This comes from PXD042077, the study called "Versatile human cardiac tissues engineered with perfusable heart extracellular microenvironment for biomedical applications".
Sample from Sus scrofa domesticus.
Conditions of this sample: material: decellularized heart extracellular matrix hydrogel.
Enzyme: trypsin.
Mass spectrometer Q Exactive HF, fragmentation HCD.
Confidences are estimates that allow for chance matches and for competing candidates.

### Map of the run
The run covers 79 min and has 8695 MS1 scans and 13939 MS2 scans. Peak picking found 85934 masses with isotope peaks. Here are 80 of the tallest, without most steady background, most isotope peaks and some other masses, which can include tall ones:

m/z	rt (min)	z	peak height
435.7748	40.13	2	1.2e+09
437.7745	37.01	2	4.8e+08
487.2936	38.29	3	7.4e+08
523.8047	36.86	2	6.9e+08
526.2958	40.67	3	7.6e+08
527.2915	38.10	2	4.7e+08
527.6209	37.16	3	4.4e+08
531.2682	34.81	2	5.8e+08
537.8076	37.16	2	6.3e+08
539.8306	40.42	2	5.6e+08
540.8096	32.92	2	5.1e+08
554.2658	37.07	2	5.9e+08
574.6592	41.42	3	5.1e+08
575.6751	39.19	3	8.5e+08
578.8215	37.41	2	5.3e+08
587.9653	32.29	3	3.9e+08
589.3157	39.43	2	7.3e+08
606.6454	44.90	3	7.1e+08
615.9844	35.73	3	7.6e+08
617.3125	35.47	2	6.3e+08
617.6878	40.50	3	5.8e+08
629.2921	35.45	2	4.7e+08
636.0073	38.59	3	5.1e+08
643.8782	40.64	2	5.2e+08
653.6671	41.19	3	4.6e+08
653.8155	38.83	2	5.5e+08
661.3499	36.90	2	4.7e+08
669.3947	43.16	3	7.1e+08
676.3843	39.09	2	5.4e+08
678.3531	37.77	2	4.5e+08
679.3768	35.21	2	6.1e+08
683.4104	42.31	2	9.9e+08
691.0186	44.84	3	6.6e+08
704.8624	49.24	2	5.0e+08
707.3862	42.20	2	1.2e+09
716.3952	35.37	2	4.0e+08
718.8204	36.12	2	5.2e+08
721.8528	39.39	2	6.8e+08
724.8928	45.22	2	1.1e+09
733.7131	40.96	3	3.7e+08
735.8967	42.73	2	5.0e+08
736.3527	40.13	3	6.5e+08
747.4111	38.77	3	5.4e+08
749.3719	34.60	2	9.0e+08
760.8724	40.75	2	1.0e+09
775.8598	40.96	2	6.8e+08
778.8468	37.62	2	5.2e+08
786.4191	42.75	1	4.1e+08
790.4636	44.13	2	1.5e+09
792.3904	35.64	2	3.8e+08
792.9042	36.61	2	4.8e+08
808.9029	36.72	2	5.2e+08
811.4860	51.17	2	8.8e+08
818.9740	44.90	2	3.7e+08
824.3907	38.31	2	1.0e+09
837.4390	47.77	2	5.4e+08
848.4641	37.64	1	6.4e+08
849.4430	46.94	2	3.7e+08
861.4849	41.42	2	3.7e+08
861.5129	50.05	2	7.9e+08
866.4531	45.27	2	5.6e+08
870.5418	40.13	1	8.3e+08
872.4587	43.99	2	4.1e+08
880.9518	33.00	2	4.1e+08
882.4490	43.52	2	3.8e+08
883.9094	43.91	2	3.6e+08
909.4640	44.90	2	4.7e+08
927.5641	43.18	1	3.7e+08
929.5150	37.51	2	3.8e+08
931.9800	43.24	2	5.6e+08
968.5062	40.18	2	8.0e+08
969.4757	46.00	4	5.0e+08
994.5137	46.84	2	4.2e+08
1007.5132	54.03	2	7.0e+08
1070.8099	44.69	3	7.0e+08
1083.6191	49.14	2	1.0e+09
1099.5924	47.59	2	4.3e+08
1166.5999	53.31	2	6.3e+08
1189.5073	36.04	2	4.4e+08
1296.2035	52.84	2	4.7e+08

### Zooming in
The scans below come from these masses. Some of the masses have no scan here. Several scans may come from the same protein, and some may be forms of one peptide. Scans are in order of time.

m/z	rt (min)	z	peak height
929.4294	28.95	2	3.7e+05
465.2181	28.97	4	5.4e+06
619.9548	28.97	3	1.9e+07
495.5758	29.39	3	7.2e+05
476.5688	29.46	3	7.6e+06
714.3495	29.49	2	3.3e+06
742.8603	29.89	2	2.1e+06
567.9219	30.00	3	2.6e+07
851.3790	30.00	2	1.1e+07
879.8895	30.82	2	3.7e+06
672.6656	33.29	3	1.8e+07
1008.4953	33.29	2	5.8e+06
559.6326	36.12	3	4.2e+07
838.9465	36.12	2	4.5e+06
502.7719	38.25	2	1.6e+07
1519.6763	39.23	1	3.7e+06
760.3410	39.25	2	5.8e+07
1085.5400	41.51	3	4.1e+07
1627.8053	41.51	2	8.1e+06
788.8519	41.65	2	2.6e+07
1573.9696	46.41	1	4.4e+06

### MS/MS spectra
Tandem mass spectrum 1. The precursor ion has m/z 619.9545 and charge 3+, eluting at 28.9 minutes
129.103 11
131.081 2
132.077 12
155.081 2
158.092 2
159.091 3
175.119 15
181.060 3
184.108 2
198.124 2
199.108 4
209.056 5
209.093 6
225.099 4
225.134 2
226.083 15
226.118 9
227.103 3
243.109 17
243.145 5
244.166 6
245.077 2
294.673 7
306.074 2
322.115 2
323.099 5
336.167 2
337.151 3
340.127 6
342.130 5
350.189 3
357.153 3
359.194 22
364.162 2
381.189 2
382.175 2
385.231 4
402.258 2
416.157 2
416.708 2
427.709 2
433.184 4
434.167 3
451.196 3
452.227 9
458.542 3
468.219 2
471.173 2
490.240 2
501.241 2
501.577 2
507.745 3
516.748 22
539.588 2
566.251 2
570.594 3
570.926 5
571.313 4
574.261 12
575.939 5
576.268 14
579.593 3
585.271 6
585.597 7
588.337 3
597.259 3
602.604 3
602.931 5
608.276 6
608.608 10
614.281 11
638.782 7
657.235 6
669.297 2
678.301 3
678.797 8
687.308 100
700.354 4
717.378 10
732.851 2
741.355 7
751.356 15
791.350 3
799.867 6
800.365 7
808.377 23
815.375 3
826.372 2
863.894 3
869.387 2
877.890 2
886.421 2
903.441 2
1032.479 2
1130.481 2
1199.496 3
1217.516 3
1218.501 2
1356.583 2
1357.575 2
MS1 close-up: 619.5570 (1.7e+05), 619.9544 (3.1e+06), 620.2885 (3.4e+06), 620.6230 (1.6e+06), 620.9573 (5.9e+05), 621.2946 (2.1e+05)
Best match: NQNKPEDEADEWARR (confidence 99%)
Protein: LIM domain binding 3 (A0A4X1VGV3)
Matched peaks:
687.308 y11++
808.377 y13++
359.194 y5++
516.748 y8++
243.109 b2
175.119 y1
751.356 y12++
226.083 b2-NH3
574.261 y9++
614.281 parent-NH3+++
717.378 y5
452.227 y7++
678.797 y11-NH3++
800.365 y13-NH3++ isotope
294.673 y4++
638.782 y10++
799.867 y13-NH3++
657.235 internal PEDEAD
209.093 internal PE-H2O
340.127 b3-NH3
243.145 internal NK
342.130 internal PED
225.099 b2-H2O
385.231 y3-NH3
700.354 y5-NH3
199.108 internal PE-CO
571.313 y4-NH3
227.103 internal PE
357.153 b3
815.375 y6-NH3
678.301 y11-H2O++
588.337 y4
863.894 y14-NH3++
507.745 y8-H2O++
159.091 Imm-W
350.189 y5-H2O++
471.173 internal PEDE
468.219 b4-NH3
501.577 y12+++ isotope
1130.481 y9-NH3
1356.583 y11-NH3
402.258 y3
158.092 y1-NH3
886.421 y7-NH3
501.241 y12+++
1032.479 y8
903.441 y7
245.077 internal ED
826.372 b7
416.708 y6++

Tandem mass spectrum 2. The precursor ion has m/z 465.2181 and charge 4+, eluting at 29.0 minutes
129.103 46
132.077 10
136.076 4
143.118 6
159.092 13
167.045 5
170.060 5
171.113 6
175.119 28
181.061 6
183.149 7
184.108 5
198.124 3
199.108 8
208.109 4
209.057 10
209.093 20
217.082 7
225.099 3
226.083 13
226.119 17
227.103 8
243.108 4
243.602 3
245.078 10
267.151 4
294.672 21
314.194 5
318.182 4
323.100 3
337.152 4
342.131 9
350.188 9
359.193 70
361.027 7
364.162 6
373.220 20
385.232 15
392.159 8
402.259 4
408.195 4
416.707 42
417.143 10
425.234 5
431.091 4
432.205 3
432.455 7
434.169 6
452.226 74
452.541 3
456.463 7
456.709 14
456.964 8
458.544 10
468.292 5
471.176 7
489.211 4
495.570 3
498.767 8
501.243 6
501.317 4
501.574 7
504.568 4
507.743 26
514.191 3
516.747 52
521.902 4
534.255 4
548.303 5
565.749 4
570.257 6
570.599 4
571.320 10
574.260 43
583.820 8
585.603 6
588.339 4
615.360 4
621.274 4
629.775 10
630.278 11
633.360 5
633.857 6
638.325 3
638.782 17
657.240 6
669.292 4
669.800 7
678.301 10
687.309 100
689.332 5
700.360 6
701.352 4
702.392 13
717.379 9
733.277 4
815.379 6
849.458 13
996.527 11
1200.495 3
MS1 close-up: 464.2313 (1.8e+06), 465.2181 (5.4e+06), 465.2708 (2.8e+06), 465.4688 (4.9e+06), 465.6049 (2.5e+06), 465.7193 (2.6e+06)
Same neutral mass as scan 1, in a different charge state and at about the same time. The peaks in common include scan 1's y5++, y6++, y7++, y8++, y9++, y10++, y11++ and y12+++.
Best match: NQNKPEDEADEWARR (confidence 99%)
Protein: LIM domain binding 3 (A0A4X1VGV3)
Matched peaks:
687.309 y11++
452.226 y7++
359.193 y5++
516.747 y8++
574.260 y9++
416.707 y6++
175.119 y1
507.743 y8-H2O++
294.672 y4++
209.093 internal PE-H2O
638.782 y10++
385.232 y3-NH3
159.092 Imm-W
226.083 b2-NH3
630.278 y10-H2O++ isotope
245.078 internal ED
629.775 y10-H2O++
678.301 y11-H2O++
458.544 y11+++
342.131 internal PED
350.188 y5-H2O++
717.379 y5
199.108 internal PE-CO
227.103 internal PE
217.082 internal ED-CO
471.176 internal PEDE
501.574 y12+++ isotope
815.379 y6-NH3
657.240 internal PEDEAD
501.243 y12+++
700.360 y5-NH3
314.194 y2-NH3
408.195 y6-NH3++
588.339 y4
243.108 b2
402.259 y3
565.749 y9-NH3++
225.099 b2-H2O
Likely also present: KVAVFFSNKPTR (3+, m/z 465.27): y3 373.220, y4 501.317, y5 615.360, y6 702.392, y7 849.458, y8 996.527

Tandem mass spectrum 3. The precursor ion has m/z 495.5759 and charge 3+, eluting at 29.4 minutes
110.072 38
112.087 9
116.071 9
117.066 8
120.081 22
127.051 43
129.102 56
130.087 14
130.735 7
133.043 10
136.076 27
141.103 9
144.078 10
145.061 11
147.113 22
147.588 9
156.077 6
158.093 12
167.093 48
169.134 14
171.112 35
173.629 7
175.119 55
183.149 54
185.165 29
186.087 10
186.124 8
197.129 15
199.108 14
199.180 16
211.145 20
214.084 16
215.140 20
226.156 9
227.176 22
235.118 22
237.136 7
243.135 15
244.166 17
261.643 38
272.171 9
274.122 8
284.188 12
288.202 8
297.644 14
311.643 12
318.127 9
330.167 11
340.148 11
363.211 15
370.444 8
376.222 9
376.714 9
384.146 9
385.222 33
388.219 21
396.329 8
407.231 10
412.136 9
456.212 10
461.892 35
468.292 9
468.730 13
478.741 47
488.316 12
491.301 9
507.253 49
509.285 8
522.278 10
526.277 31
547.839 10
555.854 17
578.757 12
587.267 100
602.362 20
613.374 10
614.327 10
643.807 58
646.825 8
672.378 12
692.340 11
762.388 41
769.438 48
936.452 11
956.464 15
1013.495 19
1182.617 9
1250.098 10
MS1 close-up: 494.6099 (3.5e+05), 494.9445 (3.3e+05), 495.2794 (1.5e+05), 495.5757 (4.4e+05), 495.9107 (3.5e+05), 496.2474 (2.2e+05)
Best match: TPLC[Carbamidomethyl]GH[Carbamidomethyl]C[Carbamidomethyl]NSIIR (confidence 90%)
Protein: LIM domain binding 3 (A0A4X1VGV3)
Matched peaks:
587.267 y9++
643.807 y10++
175.119 y1
507.253 y8++
478.741 y7++
762.388 y6
110.072 Imm-H
171.112 a2
461.892 y11+++
602.362 y5
1013.495 y8
956.464 y7
199.108 b2
158.093 y1-NH3
578.757 y9-NH3++
488.316 y4
692.340 y11++
133.043 Imm-C(cam)
112.087 Imm-R-NH3
288.202 y2

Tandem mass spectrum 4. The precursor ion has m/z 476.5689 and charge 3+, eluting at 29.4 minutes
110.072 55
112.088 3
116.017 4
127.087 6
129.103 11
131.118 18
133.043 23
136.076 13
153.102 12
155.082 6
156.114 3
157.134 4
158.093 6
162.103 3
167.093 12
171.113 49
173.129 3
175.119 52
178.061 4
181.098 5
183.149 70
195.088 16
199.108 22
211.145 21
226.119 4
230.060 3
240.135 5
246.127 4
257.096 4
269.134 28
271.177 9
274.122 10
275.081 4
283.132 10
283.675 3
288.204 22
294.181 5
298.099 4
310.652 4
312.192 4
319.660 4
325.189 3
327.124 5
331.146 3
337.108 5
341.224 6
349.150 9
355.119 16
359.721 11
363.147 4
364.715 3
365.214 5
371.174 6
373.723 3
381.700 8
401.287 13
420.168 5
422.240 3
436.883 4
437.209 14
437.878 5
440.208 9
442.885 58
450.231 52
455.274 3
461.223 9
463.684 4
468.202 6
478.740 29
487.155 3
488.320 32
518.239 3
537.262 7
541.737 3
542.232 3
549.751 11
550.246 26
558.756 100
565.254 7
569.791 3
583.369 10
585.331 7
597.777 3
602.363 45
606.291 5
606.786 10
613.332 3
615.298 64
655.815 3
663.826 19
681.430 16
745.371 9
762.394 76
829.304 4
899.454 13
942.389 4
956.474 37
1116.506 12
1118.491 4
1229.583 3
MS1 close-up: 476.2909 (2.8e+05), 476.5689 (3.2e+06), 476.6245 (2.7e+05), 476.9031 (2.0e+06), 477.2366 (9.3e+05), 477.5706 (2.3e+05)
Against scan 3, the neutral mass is about 57.02 Da lighter. Recurring here: that scan's b2, y1, y2, y4, y5 and y6. Shifted by that mass, divided by the ion's charge: that scan's y7 to 899.454, y7++ to 450.231, y8 to 956.474, y8++ to 478.740, y9++ to 558.756.
Best match: TPLC[Carbamidomethyl]GHC[Carbamidomethyl]NSIIR (confidence 99%)
Protein: LIM domain binding 3 (A0A4X1VGV3)
Matched peaks:
558.756 y9++
762.394 y6
183.149 internal PL-CO
615.298 y10++
442.885 y11+++
110.072 Imm-H
450.231 y7++
175.119 y1
171.113 a2
602.363 y5
956.474 y8
488.320 y4
478.740 y8++
550.246 y9-NH3++
133.043 Imm-C(cam)
288.204 y2
199.108 b2
211.145 internal PL
663.826 y11++
355.119 internal C[Carbamidomethyl]GH
195.088 internal GH
899.454 y7
401.287 y3
1116.506 y9
167.093 internal GH-CO
549.751 y9-H2O++
606.786 y10-NH3++
274.122 internal LC[Carbamidomethyl]
271.177 y2-NH3
745.371 y6-NH3
381.700 y6++
565.254 internal PLC[Carbamidomethyl]GH
585.331 y5-NH3
158.093 y1-NH3
371.174 internal PLC[Carbamidomethyl]
468.202 internal LC[Carbamidomethyl]GH
181.098 b2-H2O
606.291 y10-H2O++
294.181 b3-H2O
298.099 internal HC[Carbamidomethyl]
246.127 internal LC[Carbamidomethyl]-CO
275.081 internal C[Carbamidomethyl]N
312.192 b3
112.088 Imm-R-NH3
331.146 internal LC[Carbamidomethyl]G
1229.583 y10

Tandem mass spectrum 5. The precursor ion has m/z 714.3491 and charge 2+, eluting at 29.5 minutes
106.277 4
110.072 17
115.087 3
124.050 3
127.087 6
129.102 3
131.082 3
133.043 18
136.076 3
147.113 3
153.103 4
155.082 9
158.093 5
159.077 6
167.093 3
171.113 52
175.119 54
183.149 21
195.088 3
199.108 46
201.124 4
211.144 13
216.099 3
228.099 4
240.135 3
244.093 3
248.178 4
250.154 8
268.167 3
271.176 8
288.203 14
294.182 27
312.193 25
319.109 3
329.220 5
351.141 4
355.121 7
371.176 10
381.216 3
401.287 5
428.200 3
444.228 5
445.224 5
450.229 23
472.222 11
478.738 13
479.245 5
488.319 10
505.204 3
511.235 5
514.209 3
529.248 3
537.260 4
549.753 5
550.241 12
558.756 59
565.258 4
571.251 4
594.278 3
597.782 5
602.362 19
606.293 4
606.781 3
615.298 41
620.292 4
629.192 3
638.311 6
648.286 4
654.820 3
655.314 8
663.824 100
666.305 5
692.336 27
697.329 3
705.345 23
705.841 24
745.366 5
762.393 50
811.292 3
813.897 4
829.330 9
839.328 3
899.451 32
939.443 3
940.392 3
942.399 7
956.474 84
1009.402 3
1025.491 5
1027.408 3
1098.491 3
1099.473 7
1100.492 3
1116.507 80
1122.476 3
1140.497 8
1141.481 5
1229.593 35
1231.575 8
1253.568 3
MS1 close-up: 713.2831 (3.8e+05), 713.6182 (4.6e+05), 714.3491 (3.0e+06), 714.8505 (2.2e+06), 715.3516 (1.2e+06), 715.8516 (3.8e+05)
Same neutral mass as scan 4, in a different charge state and at about the same time. Shared peaks include that scan's y7++, y8, y8++, y9, y9++, y10, y10++ and y11++.
Best match: TPLC[Carbamidomethyl]GHC[Carbamidomethyl]NSIIR (confidence 99%)
Protein: LIM domain binding 3 (A0A4X1VGV3)
Matched peaks:
663.824 y11++
956.474 y8
1116.507 y9
558.756 y9++
175.119 y1
171.113 a2
762.393 y6
199.108 b2
615.298 y10++
1229.593 y10
899.451 y7
294.182 b3-H2O
312.193 b3
705.841 parent-NH3++
705.345 parent-H2O++
450.229 y7++
183.149 internal PL-CO
602.362 y5
133.043 Imm-C(cam)
110.072 Imm-H
288.203 y2
211.144 internal PL
478.738 y8++
550.241 y9-NH3++
472.222 b4
371.176 internal PLC[Carbamidomethyl]
488.319 y4
655.314 y11-NH3++
271.176 y2-NH3
1140.497 b10
355.121 internal C[Carbamidomethyl]GH
1099.473 y9-NH3
638.311 a6
401.287 y3
549.753 y9-H2O++
158.093 y1-NH3
511.235 b5-H2O
666.305 b6
745.366 y6-NH3
444.228 a4
201.124 internal SI
606.293 y10-H2O++
565.258 internal PLC[Carbamidomethyl]GH
648.286 b6-H2O
1122.476 b10-H2O
195.088 internal GH
1027.408 b9
654.820 y11-H2O++
167.093 internal GH-CO
514.209 b9++
1098.491 y9-H2O
1253.568 b11
1009.402 b9-H2O
606.781 y10-NH3++
529.248 b5
505.204 b9-H2O++
939.443 y8-NH3
428.200 internal PLC[Carbamidomethyl]G

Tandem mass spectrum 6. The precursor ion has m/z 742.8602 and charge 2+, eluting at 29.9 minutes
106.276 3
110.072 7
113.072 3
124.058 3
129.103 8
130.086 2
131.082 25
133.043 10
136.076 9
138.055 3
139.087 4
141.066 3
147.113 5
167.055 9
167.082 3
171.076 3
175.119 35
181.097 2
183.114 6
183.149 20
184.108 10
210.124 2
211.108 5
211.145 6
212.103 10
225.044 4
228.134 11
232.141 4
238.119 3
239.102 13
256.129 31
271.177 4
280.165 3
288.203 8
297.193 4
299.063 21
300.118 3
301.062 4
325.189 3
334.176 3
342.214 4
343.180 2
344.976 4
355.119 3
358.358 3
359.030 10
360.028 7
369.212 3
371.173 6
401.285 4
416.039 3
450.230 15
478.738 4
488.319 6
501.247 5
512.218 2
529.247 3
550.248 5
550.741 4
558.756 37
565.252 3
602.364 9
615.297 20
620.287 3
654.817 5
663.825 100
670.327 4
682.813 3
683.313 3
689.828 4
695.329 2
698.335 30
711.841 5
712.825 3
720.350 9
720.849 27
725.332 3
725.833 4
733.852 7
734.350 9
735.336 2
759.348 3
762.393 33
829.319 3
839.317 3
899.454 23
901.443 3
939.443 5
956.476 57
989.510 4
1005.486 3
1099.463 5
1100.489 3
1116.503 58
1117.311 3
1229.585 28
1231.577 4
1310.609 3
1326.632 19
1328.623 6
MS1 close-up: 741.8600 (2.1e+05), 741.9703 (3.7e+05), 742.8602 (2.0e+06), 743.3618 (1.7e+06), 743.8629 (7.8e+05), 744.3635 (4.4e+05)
The same neutral mass as scan 3, at another charge and at about the same time. A modification may sit on another residue here, which would move the fragments between the two sites. Recurring here: that scan's y1, y2, y4, y5 and y6.
Best match: [Carbamidomethyl]-TPLC[Carbamidomethyl]GHC[Carbamidomethyl]NSIIR (confidence 80%)
Protein: LIM domain binding 3 (A0A4X1VGV3), if the peptide is right
Matched peaks:
663.825 y11++
1116.503 y9
956.476 y8
558.756 y9++
175.119 y1
762.393 y6
256.129 b2
1229.585 y10
131.082 a1
899.454 y7
183.149 internal PL-CO
615.297 y10++
1326.632 y11
450.230 y7++
228.134 a2
133.043 Imm-C(cam)
602.364 y5
734.350 parent-NH3++
288.203 y2
110.072 Imm-H
733.852 parent-H2O++
371.173 internal PLC[Carbamidomethyl]
211.145 internal PL
488.319 y4
501.247 a4
550.248 y9-NH3++
939.443 y8-NH3
654.817 y11-H2O++
401.285 y3
271.177 y2-NH3
478.738 y8++
238.119 b2-H2O
369.212 b3
565.252 internal PLC[Carbamidomethyl]GH
355.119 internal C[Carbamidomethyl]GH
529.247 b4
1310.609 b11

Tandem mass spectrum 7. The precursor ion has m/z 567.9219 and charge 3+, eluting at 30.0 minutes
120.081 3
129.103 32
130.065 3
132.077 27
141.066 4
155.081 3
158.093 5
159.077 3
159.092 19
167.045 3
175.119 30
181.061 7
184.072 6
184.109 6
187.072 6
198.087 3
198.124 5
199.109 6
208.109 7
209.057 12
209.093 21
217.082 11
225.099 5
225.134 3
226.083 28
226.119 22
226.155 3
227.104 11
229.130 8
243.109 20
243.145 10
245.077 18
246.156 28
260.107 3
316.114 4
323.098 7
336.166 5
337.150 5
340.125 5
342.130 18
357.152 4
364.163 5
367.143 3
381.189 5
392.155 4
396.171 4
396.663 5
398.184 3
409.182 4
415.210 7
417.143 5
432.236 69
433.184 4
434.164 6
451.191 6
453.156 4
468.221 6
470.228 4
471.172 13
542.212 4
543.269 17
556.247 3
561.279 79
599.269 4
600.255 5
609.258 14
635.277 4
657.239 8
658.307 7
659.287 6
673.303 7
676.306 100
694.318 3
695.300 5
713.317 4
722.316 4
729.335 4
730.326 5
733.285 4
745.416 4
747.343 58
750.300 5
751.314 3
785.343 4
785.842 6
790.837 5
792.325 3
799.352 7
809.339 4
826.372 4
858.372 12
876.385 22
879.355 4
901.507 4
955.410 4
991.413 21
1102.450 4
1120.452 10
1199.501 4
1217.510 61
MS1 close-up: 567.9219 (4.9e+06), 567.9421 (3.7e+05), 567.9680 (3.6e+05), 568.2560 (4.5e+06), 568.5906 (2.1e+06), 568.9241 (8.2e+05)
Relative to scan 1, the neutral mass is about 156.10 Da lighter. Shared peaks include that scan's b2, b3, b7 and y1. Moved by the same mass: scan 1's y3 to 246.156 (y2 here), y4 to 432.236 (y3 here), y5 to 561.279 (y4 here), y7 to 747.343 (y6 here), y8 to 876.385 (y7 here).
Best match: NQNKPEDEADEWAR (confidence 99%)
Protein: LIM domain binding 3 (A0A4X1VGV3)
Matched peaks:
676.306 y5
561.279 y4
432.236 y3
1217.510 y10
747.343 y6
175.119 y1
246.156 y2
226.083 b2-NH3
876.385 y7
209.093 internal PE-H2O
991.413 y8
243.109 b2
159.092 Imm-W
342.130 internal PED
245.077 internal ED
543.269 y4-H2O
609.258 y10++
471.172 internal PEDE
858.372 y7-H2O
227.104 internal PE
217.082 internal ED-CO
243.145 internal NK
1120.452 y9
229.130 y2-NH3
657.239 internal PEDEAD
208.109 y3-NH3++
673.303 y11++
415.210 y3-NH3
468.221 b4-NH3
785.842 y13-NH3++
187.072 internal AD
199.109 internal PE-CO
340.125 b3-NH3
600.255 y10-H2O++
158.093 y1-NH3
730.326 y12++
225.099 b2-H2O
809.339 b7-NH3
357.152 b3
316.114 internal DEA
470.228 internal KPED
729.335 y6-H2O
1102.450 y9-H2O
955.410 b8
826.372 b7
1199.501 y10-H2O
542.212 internal PEDEA
159.077 internal AD-CO
226.155 internal KP
694.318 b6-NH3

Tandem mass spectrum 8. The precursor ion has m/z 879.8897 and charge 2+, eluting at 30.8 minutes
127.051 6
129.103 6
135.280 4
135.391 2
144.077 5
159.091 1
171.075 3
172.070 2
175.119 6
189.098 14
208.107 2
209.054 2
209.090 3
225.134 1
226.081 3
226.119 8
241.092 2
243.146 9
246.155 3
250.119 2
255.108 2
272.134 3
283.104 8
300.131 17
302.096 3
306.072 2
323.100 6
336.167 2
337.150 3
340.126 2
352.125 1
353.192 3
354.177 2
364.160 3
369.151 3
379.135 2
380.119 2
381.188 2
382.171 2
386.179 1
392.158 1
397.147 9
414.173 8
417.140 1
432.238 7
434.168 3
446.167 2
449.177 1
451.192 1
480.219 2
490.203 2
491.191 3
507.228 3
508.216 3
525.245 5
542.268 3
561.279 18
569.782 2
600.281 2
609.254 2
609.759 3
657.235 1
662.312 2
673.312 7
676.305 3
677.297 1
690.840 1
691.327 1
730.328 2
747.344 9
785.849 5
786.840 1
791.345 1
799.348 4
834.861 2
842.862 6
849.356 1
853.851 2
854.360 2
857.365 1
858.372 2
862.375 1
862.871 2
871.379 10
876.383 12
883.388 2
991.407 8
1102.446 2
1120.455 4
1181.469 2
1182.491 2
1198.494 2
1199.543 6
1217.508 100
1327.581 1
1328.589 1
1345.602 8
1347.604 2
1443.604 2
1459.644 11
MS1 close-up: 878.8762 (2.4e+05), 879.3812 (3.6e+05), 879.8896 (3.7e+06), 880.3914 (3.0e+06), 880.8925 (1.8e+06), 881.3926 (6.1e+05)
Against scan 7, this peptide measures about 57.02 Da heavier. The peaks in common include scan 7's y6, y7, y8, y9, y10, y10++, y11++ and y12++. Shifted by that mass: scan 7's b2 to 300.131, b3 to 414.173, b7 to 883.388.
Best match: [Carbamidomethyl]-NQNKPEDEADEWAR (confidence 80%)
Protein: LIM domain binding 3 (A0A4X1VGV3), if the peptide is right
Matched peaks:
1217.508 y10
561.279 y4
300.131 b2
876.383 y7
1459.644 y12
871.379 parent-NH3++
397.147 b3-NH3
747.344 y6
243.146 internal NK
1345.602 y11
414.173 b3
283.104 b2-NH3
991.407 y8
673.312 y11++
432.238 y3
175.119 y1
144.077 a1
785.849 y13-NH3++
525.245 b4-NH3
1120.455 y9
676.305 y5
246.155 y2
272.134 a2
542.268 b4
609.759 y10++ isotope
883.388 b7
730.328 y12++
172.070 b1
1198.494 b10
609.254 y10++
858.372 y7-H2O
1102.446 y9-H2O
1181.469 b10-NH3
1328.589 y11-NH3
1327.581 y11-H2O
386.179 a3
657.235 internal PEDEAD
159.091 Imm-W

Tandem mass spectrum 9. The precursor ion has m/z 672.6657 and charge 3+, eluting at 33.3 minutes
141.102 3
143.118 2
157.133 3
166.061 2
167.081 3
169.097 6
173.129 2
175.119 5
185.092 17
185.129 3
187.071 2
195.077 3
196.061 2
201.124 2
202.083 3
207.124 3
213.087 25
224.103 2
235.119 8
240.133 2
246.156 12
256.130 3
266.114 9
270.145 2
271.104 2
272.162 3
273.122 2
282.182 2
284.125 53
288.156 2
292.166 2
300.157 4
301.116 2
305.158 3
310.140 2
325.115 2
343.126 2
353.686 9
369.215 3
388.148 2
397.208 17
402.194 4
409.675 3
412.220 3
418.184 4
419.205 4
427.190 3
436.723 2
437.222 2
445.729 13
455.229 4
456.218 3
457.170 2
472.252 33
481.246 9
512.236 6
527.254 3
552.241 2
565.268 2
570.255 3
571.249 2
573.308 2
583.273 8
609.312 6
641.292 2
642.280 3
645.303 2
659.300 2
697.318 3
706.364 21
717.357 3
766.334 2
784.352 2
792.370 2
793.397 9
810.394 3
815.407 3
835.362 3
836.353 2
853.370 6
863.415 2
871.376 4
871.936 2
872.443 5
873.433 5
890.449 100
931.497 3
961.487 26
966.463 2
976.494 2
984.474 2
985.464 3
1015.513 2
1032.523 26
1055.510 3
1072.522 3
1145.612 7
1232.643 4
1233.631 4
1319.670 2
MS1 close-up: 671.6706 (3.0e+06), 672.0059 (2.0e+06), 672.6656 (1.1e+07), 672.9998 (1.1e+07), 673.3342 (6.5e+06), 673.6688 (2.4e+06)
Best match: DPALDANSSLAAPSPHPEAR (confidence 99%)
Protein: LIM domain binding 3 (A0A4X1VGV3)
Matched peaks:
890.449 y8
284.125 b3
472.252 y4
1032.523 y10
961.487 y9
213.087 b2
706.364 y6
185.092 a2
397.208 b4
445.729 y8++
246.156 y2
353.686 y6++
793.397 y7
266.114 b3-H2O
481.246 y9++
235.119 internal PH
583.273 b6
1145.612 y11
609.312 y5
169.097 internal PA
512.236 b5
853.370 b9-H2O
872.443 y8-H2O
175.119 y1
871.376 b9
455.229 y4-NH3
419.205 internal PSPH
300.157 internal ALD
1232.643 y12
305.158 y5++
141.102 internal PA-CO
697.318 b7
185.129 internal AL
202.083 internal NS
195.077 b2-H2O
717.357 y14++
207.124 internal PH-CO
256.130 a3
272.162 internal SLA
369.215 a4
157.133 internal AL-CO
1055.510 b11
810.394 y16++
201.124 internal SL
984.474 b10
282.182 internal PAL
565.268 b6-H2O
436.723 y8-H2O++
288.156 internal SSL
784.352 b8
273.122 internal ANS
187.071 internal DA
388.148 internal DANS
966.463 b10-H2O
301.116 internal DAN
173.129 internal SL-CO
573.308 y11++
645.303 internal PSPHPE
1319.670 y13
766.334 b8-H2O
270.145 internal SSL-H2O
240.133 internal AAP

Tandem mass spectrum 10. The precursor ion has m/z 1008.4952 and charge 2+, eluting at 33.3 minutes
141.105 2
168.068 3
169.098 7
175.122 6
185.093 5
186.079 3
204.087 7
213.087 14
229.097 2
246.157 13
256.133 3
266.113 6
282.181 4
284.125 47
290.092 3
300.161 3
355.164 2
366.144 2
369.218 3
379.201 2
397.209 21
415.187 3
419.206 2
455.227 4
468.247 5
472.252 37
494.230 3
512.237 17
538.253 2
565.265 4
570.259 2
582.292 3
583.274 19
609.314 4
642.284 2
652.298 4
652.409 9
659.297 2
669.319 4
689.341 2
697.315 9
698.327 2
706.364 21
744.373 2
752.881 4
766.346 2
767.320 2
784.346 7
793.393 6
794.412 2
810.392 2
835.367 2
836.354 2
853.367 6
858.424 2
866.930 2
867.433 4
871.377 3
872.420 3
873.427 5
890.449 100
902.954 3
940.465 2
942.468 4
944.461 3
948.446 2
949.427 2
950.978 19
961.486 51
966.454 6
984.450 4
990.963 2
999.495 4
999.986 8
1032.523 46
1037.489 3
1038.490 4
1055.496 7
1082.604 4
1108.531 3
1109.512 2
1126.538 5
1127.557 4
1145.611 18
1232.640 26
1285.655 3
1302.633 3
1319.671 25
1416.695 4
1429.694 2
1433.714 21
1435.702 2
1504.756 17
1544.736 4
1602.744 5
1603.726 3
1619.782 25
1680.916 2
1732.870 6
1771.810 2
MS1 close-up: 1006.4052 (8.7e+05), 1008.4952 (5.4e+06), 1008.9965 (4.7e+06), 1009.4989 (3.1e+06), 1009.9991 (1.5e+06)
The same neutral mass as scan 9, at another charge and at about the same time. Shared peaks include that scan's y7, y8, y9, y10, y11, y12, y13 and y16++.
Best match: DPALDANSSLAAPSPHPEAR (confidence 99%)
Protein: LIM domain binding 3 (A0A4X1VGV3)
Matched peaks:
890.449 y8
961.486 y9
284.125 b3
1032.523 y10
472.252 y4
1232.640 y12
1319.671 y13
1619.782 y16
397.209 b4
1433.714 y14
706.364 y6
583.274 b6
950.978 y19++
1145.611 y11
1504.756 y15
512.237 b5
213.087 b2
246.157 y2
697.315 b7
999.986 parent-NH3++
784.346 b8
1055.496 b11
169.098 internal PA
966.454 b10-H2O
266.113 b3-H2O
175.122 y1
1732.870 y17
793.393 y7
853.367 b9-H2O
185.093 a2
1126.538 b12
873.427 y8-NH3
1602.744 y16-NH3
468.247 internal PALDA
942.468 y19-NH3++
282.181 internal PAL
669.319 a7
1544.736 b16
1416.695 y14-NH3
609.314 y5
752.881 y15++
999.495 parent-H2O++
867.433 y17++ isotope
565.265 b6-H2O
455.227 y4-NH3
871.377 b9
494.230 b5-H2O
256.133 a3
1037.489 b11-H2O
582.292 internal PALDAN
1108.531 b12-H2O
944.461 y9-NH3
1302.633 y13-NH3
810.392 y16++
1109.512 b12-NH3
866.930 y17++
767.320 b8-NH3
689.341 y6-NH3
419.206 internal PSPH
858.424 y17-NH3++
766.346 b8-H2O
379.201 b4-H2O
744.373 y15-NH3++

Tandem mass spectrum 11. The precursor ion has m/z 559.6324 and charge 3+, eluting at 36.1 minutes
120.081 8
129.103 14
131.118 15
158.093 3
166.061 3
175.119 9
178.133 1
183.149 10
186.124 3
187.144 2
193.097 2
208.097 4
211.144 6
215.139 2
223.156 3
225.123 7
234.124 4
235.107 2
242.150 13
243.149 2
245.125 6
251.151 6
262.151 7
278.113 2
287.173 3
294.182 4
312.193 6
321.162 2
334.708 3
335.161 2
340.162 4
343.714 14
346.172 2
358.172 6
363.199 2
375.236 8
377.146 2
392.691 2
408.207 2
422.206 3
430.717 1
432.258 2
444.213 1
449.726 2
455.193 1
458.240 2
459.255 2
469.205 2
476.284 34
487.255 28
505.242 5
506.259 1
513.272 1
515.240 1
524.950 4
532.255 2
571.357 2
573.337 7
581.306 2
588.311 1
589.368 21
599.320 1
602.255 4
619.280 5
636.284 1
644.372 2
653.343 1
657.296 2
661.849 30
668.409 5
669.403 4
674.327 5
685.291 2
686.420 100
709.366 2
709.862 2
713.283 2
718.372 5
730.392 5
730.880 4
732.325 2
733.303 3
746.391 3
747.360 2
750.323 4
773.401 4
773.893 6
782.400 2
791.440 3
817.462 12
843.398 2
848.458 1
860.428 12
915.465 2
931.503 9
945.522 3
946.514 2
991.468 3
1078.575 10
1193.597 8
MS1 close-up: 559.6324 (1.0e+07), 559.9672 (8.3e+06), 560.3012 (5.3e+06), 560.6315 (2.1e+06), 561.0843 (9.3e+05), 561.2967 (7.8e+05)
Best match: LQGGKDFNMPLTISR (confidence 99%)
Protein: LIM domain binding 3 (A0A4X1VGV3)
Matched peaks:
686.420 y6
476.284 y4
589.368 y5
343.714 y6++
242.150 b2
817.462 y7
860.428 b8
1078.575 y9
183.149 internal PL-CO
175.119 y1
931.503 y8
120.081 Imm-F
1193.597 y10
375.236 y3
225.123 b2-NH3
262.151 y2
211.144 internal PL
358.172 internal GGKD
312.193 internal PLT
773.893 y14-NH3++
245.125 y2-NH3
718.372 y13++
505.242 internal KDFN
668.409 y6-H2O
773.401 y14-H2O++
294.182 internal PLT-H2O
422.206 b8-NH3++
186.124 internal GK
746.391 b7
991.468 b9
334.708 y6-H2O++
158.093 y1-NH3
215.139 internal LT
571.357 y5-H2O
843.398 b8-NH3
377.146 internal DFN
782.400 y14++
581.306 b6-H2O
459.255 y4-NH3
187.144 internal LT-CO
709.862 y13-NH3++
709.366 y13-H2O++
599.320 b6
430.717 b8++

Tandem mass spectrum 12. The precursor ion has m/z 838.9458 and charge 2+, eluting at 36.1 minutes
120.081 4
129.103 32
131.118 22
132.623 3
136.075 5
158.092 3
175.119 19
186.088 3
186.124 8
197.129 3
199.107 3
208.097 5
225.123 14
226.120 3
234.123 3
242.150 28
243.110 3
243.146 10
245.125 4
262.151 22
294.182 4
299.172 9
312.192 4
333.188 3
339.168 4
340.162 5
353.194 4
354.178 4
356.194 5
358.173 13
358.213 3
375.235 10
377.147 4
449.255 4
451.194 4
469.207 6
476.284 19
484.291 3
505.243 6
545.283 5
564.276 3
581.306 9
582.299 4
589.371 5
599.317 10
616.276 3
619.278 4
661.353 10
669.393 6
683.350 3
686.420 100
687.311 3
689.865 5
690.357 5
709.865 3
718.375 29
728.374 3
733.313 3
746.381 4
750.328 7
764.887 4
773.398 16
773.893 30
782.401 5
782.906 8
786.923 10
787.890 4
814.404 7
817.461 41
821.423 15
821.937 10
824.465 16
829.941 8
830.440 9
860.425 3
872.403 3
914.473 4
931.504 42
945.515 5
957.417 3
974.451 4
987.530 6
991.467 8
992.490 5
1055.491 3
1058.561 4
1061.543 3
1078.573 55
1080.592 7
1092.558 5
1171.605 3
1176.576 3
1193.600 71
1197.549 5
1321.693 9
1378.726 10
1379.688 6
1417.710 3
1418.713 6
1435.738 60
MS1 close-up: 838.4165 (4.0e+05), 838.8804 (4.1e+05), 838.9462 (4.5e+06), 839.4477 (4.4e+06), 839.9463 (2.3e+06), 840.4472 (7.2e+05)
The same neutral mass as scan 11, at another charge and at about the same time. Shared peaks include scan 11's y5, y6, y7, y8, y9, y10, y13++ and y14++.
Best match: LQGGKDFNMPLTISR (confidence 99%)
Protein: LIM domain binding 3 (A0A4X1VGV3)
Matched peaks:
686.420 y6
1193.600 y10
1435.738 y13
1078.573 y9
931.504 y8
817.461 y7
773.893 y14-NH3++
718.375 y13++
242.150 b2
262.151 y2
175.119 y1
476.284 y4
773.398 y14-H2O++
225.123 b2-NH3
358.173 internal GGKD
243.146 internal GGK
599.317 b6
661.353 y11++
1378.726 y12
375.235 y3
299.172 b3
830.440 parent-H2O++ isotope
581.306 b6-H2O
1321.693 y11
186.124 internal GK
991.467 b9
782.906 y14++ isotope
829.941 parent-H2O++
505.243 internal KDFN
669.393 y6-NH3
1418.713 y13-NH3
356.194 b4
689.865 y12++
589.371 y5
782.401 y14++
914.473 y8-NH3
377.147 internal DFN
120.081 Imm-F
312.192 internal PLT
245.125 y2-NH3
294.182 internal PLT-H2O
339.168 b4-NH3
974.451 b9-NH3
746.381 b7
1061.543 y9-NH3
158.092 y1-NH3
709.865 y13-NH3++
1176.576 y10-NH3
186.088 internal QG
860.425 b8
484.291 b5
728.374 b7-H2O
358.213 y3-NH3
243.110 internal QGG

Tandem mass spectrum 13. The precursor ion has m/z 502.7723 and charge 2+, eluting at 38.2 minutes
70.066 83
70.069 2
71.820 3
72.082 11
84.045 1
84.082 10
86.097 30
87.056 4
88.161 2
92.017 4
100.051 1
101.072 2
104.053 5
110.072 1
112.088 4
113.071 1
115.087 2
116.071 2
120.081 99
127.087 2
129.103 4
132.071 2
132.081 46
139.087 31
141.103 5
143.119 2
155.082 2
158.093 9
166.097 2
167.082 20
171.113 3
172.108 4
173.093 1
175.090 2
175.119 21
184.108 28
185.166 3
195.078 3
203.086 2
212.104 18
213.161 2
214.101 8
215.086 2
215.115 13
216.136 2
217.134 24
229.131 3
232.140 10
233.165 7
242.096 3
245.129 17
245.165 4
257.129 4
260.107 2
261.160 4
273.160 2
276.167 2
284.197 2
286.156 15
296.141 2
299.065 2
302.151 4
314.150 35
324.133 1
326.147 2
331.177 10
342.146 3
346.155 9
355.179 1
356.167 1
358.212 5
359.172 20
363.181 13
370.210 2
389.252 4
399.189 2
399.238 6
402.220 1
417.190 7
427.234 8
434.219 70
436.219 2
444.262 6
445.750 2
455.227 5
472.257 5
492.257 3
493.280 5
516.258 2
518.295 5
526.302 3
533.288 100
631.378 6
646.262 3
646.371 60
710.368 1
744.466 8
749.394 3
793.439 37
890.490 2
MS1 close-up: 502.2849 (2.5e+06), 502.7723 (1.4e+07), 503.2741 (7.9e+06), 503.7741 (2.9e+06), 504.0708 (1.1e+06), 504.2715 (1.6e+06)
Best match: [Carbamidomethyl]-GPFLVAMGR (confidence 85%)
Protein: LIM domain binding 3 (A0A4X1VGV3)
Matched peaks:
533.288 y5
120.081 Imm-F
70.066 Imm-P
434.219 y4
646.371 y6
793.439 y7
86.097 Imm-L/I
184.108 a2
217.134 internal PF-CO
175.119 y1
359.172 b3
212.104 b2
245.129 internal PF
215.115 y2-NH3
363.181 y3
72.082 Imm-V
232.140 y2
331.177 a3
346.155 y3-NH3
158.093 y1-NH3
233.165 internal FL-CO
417.190 y4-NH3
444.262 a4
358.212 internal PFL
104.053 Imm-M
472.257 b4
87.056 a1
261.160 internal FL
302.151 internal VAM
112.088 Imm-R-NH3
171.113 internal VA
185.166 internal LV-CO
213.161 internal LV
516.258 y5-NH3
445.750 y8++
175.090 internal AM-CO
260.107 internal AMG
143.119 internal VA-CO
284.197 internal LVA
203.086 internal AM
890.490 y8

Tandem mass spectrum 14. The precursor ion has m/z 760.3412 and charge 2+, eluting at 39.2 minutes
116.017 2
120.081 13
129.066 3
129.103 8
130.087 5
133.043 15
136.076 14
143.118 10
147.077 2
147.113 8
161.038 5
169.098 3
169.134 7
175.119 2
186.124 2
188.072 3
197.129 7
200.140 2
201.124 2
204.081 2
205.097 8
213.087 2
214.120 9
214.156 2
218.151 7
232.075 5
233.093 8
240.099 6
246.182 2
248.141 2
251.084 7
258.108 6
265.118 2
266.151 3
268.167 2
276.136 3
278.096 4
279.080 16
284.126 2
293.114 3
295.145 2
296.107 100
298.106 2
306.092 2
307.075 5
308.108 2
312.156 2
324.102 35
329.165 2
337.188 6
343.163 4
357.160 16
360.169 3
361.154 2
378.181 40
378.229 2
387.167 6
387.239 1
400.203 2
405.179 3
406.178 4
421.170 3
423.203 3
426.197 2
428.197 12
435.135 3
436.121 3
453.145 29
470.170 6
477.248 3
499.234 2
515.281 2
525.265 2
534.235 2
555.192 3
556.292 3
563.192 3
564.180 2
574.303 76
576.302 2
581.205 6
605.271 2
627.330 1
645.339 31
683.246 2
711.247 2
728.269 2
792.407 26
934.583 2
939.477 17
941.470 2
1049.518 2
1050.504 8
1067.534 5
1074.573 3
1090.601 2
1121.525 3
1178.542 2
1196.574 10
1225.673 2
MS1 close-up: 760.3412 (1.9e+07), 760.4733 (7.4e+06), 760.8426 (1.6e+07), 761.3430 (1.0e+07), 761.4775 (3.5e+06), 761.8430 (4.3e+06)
Best match: C[Carbamidomethyl]YEQFFAPVC[Carbamidomethyl]AK (confidence 99%)
Protein: LIM domain binding 3 (A0A4X1VGV3)
Matched peaks:
296.107 a2
574.303 y5
378.181 y3
324.102 b2
645.339 y6
453.145 b3
792.407 y7
939.477 y8
357.160 internal PVC[Carbamidomethyl]
133.043 a1
136.076 Imm-Y
120.081 Imm-F
428.197 internal APVC[Carbamidomethyl]
1196.574 y10
147.113 y1
129.103 y1-H2O
1050.504 y9-NH3
169.134 internal PV-CO
197.129 internal PV
218.151 y2
240.099 internal EQ-H2O
581.205 b4
387.167 internal EQF-H2O
258.108 internal EQ
232.075 internal C[Carbamidomethyl]A
130.087 y1-NH3
1067.534 y9
293.114 internal YE
477.248 y4
435.135 b3-H2O
421.170 internal YEQ
405.179 internal EQF
423.203 internal QFF
360.169 y3-H2O
169.098 internal AP
563.192 b4-H2O
276.136 internal QF
204.081 internal C[Carbamidomethyl]A-CO
295.145 internal FF
711.247 b5-NH3
268.167 internal APV
248.141 internal QF-CO
265.118 internal YE-CO
728.269 b5
201.124 y2-NH3
306.092 b2-H2O
361.154 y3-NH3
564.180 b4-NH3
200.140 y2-H2O

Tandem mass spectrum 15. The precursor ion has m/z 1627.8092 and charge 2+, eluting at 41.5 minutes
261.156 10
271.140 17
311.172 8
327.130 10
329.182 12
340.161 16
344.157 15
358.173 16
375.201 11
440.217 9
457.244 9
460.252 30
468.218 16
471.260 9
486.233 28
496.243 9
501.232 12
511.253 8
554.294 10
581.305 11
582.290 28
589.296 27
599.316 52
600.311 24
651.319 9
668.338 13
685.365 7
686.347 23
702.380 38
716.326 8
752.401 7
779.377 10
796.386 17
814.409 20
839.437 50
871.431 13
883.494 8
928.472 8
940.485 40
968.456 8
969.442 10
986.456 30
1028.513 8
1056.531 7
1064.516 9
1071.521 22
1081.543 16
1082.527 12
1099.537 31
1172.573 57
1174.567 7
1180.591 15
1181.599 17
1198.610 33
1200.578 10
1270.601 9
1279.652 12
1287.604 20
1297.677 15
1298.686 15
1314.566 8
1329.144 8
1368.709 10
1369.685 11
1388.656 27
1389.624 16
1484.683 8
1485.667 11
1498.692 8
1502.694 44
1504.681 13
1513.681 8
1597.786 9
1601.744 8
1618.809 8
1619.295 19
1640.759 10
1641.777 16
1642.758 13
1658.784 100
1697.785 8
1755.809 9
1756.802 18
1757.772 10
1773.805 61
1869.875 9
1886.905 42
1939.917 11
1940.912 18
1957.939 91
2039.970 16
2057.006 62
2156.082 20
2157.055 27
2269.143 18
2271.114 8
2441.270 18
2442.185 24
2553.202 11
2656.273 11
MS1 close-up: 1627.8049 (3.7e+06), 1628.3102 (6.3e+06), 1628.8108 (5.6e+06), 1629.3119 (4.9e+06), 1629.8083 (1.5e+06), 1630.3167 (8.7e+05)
Best match: AAQSQLSQGDLVVAIDGVNTDTMTHLEAQNK (confidence 99%)
Protein: LIM domain binding 3 (A0A4X1VGV3)
Matched peaks:
1658.784 y15
1957.939 y18
2057.006 y19
1773.805 y16
1172.573 y10
599.316 b6
839.437 y7
1502.694 y13
1886.905 y17
940.485 y8
702.380 y6
1198.610 b12
1099.537 b11
460.252 y4
986.456 b10
486.233 b5
582.290 b6-NH3
589.296 y5
1388.656 y12
686.347 b7
1071.521 y9
2156.082 y20
814.409 b8
1287.604 y11
1619.295 parent-NH3++
1940.912 y18-NH3
1756.802 y16-NH3
2269.143 y21
1181.599 b12-H2O isotope
271.140 b3
796.386 b8-H2O
1081.543 b11-H2O
340.161 b4-H2O
358.173 b4
1641.777 y15-NH3
468.218 b5-H2O
2039.970 y19-NH3
1180.591 b12-H2O
1298.686 b13 isotope
1297.677 b13
344.157 internal QSQ
668.338 b7-H2O
871.431 b9
329.182 internal SQL
1082.527 b11-NH3
1279.652 b13-H2O
1485.667 y13-NH3
2553.202 b25
581.305 b6-H2O
2656.273 y25
1939.917 y18-H2O
261.156 y2
1640.759 y15-H2O
1368.709 b14
969.442 b10-NH3
1869.875 y17-NH3
1755.809 y16-H2O
457.244 internal QSQL
968.456 b10-H2O
1601.744 y14
1618.809 parent-H2O++
311.172 internal SQL-H2O
1484.683 y13-H2O

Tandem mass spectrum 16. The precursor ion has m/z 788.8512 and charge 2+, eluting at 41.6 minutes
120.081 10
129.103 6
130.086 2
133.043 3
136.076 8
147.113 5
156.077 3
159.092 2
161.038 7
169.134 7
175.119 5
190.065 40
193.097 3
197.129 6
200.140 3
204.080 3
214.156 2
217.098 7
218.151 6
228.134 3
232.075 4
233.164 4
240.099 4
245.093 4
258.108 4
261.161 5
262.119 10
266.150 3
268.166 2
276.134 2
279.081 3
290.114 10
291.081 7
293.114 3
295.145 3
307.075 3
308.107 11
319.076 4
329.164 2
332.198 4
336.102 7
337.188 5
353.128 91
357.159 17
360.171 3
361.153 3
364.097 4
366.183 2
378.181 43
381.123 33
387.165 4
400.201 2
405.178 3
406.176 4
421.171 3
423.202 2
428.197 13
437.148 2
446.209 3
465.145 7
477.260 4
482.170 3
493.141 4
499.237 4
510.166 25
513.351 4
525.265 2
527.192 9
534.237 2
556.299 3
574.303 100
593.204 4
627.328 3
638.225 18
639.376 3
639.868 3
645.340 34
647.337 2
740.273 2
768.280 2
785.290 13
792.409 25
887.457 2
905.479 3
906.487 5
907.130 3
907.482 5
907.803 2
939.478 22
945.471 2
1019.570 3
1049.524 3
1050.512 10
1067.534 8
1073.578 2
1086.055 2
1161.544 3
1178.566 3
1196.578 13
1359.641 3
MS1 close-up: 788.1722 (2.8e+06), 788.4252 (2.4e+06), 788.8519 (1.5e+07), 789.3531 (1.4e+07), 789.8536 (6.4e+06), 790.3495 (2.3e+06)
Relative to scan 14, this peptide measures about 57.02 Da heavier. The peaks in common include scan 14's y2, y3, y5, y6, y7, y8, y9 and y10. Shifted by that mass: that scan's b2 to 381.123, b3 to 510.166, b4 to 638.225, b5 to 785.290.
Best match: [Carbamidomethyl]-C[Carbamidomethyl]YEQFFAPVC[Carbamidomethyl]AK (confidence 75%)
Protein: LIM domain binding 3 (A0A4X1VGV3), if the peptide is right
Matched peaks:
574.303 y5
353.128 a2
378.181 y3
190.065 a1
645.340 y6
381.123 b2
510.166 b3
792.409 y7
939.478 y8
638.225 b4
357.159 internal PVC[Carbamidomethyl]
1196.578 y10
785.290 b5
428.197 internal APVC[Carbamidomethyl]
120.081 Imm-F
1050.512 y9-NH3
1067.534 y9
136.076 Imm-Y
169.134 internal PV-CO
129.103 y1-H2O
197.129 internal PV
218.151 y2
147.113 y1
232.075 internal C[Carbamidomethyl]A
387.165 internal EQF-H2O
240.099 internal EQ-H2O
258.108 internal EQ
405.178 internal EQF
200.140 y2-H2O
1178.566 y10-H2O
295.145 internal FF
361.153 y3-NH3
204.080 internal C[Carbamidomethyl]A-CO
360.171 y3-H2O
293.114 internal YE
482.170 a3
421.171 internal YEQ
133.043 Imm-C(cam)
1359.641 y11
130.086 y1-NH3
276.134 internal QF
366.183 internal FFA
423.202 internal QFF
268.166 internal APV

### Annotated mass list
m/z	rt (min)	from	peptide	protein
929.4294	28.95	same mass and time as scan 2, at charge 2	NQNKPEDEADEWARR	LIM domain binding 3 (A0A4X1VGV3)
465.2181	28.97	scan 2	NQNKPEDEADEWARR	LIM domain binding 3 (A0A4X1VGV3)
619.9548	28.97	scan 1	NQNKPEDEADEWARR	LIM domain binding 3 (A0A4X1VGV3)
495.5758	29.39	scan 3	TPLC[Carbamidomethyl]GH[Carbamidomethyl]C[Carbamidomethyl]NSIIR	LIM domain binding 3 (A0A4X1VGV3)
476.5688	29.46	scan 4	TPLC[Carbamidomethyl]GHC[Carbamidomethyl]NSIIR	LIM domain binding 3 (A0A4X1VGV3)
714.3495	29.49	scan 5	TPLC[Carbamidomethyl]GHC[Carbamidomethyl]NSIIR	LIM domain binding 3 (A0A4X1VGV3)
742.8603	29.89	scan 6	[Carbamidomethyl]-TPLC[Carbamidomethyl]GHC[Carbamidomethyl]NSIIR (uncertain)	LIM domain binding 3 (A0A4X1VGV3), if the peptide is right
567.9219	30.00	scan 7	NQNKPEDEADEWAR	LIM domain binding 3 (A0A4X1VGV3)
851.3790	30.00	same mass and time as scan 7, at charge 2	NQNKPEDEADEWAR	LIM domain binding 3 (A0A4X1VGV3)
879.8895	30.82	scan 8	[Carbamidomethyl]-NQNKPEDEADEWAR (uncertain)	LIM domain binding 3 (A0A4X1VGV3), if the peptide is right
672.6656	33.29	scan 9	DPALDANSSLAAPSPHPEAR	LIM domain binding 3 (A0A4X1VGV3)
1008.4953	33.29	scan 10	DPALDANSSLAAPSPHPEAR	LIM domain binding 3 (A0A4X1VGV3)
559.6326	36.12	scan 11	LQGGKDFNMPLTISR	LIM domain binding 3 (A0A4X1VGV3)
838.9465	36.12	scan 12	LQGGKDFNMPLTISR	LIM domain binding 3 (A0A4X1VGV3)
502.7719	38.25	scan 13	[Carbamidomethyl]-GPFLVAMGR	LIM domain binding 3 (A0A4X1VGV3)
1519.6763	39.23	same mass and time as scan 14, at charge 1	C[Carbamidomethyl]YEQFFAPVC[Carbamidomethyl]AK	LIM domain binding 3 (A0A4X1VGV3)
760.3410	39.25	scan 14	C[Carbamidomethyl]YEQFFAPVC[Carbamidomethyl]AK	LIM domain binding 3 (A0A4X1VGV3)
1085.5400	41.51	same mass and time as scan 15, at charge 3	AAQSQLSQGDLVVAIDGVNTDTMTHLEAQNK	LIM domain binding 3 (A0A4X1VGV3)
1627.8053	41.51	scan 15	AAQSQLSQGDLVVAIDGVNTDTMTHLEAQNK	LIM domain binding 3 (A0A4X1VGV3)
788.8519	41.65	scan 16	[Carbamidomethyl]-C[Carbamidomethyl]YEQFFAPVC[Carbamidomethyl]AK (uncertain)	LIM domain binding 3 (A0A4X1VGV3), if the peptide is right
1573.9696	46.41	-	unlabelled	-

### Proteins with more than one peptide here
- Scans 1, 2, 3, 4, 5, 7, 9, 10, 11, 12, 13, 14 and 15: 8 peptides of LIM domain binding 3 (A0A4X1VGV3). These scans cover residues 17-31, 38-68, 108-127, 252-266, 534-554 and 587-598 of its 713 residues. Scans 6, 8 and 16 may belong here too.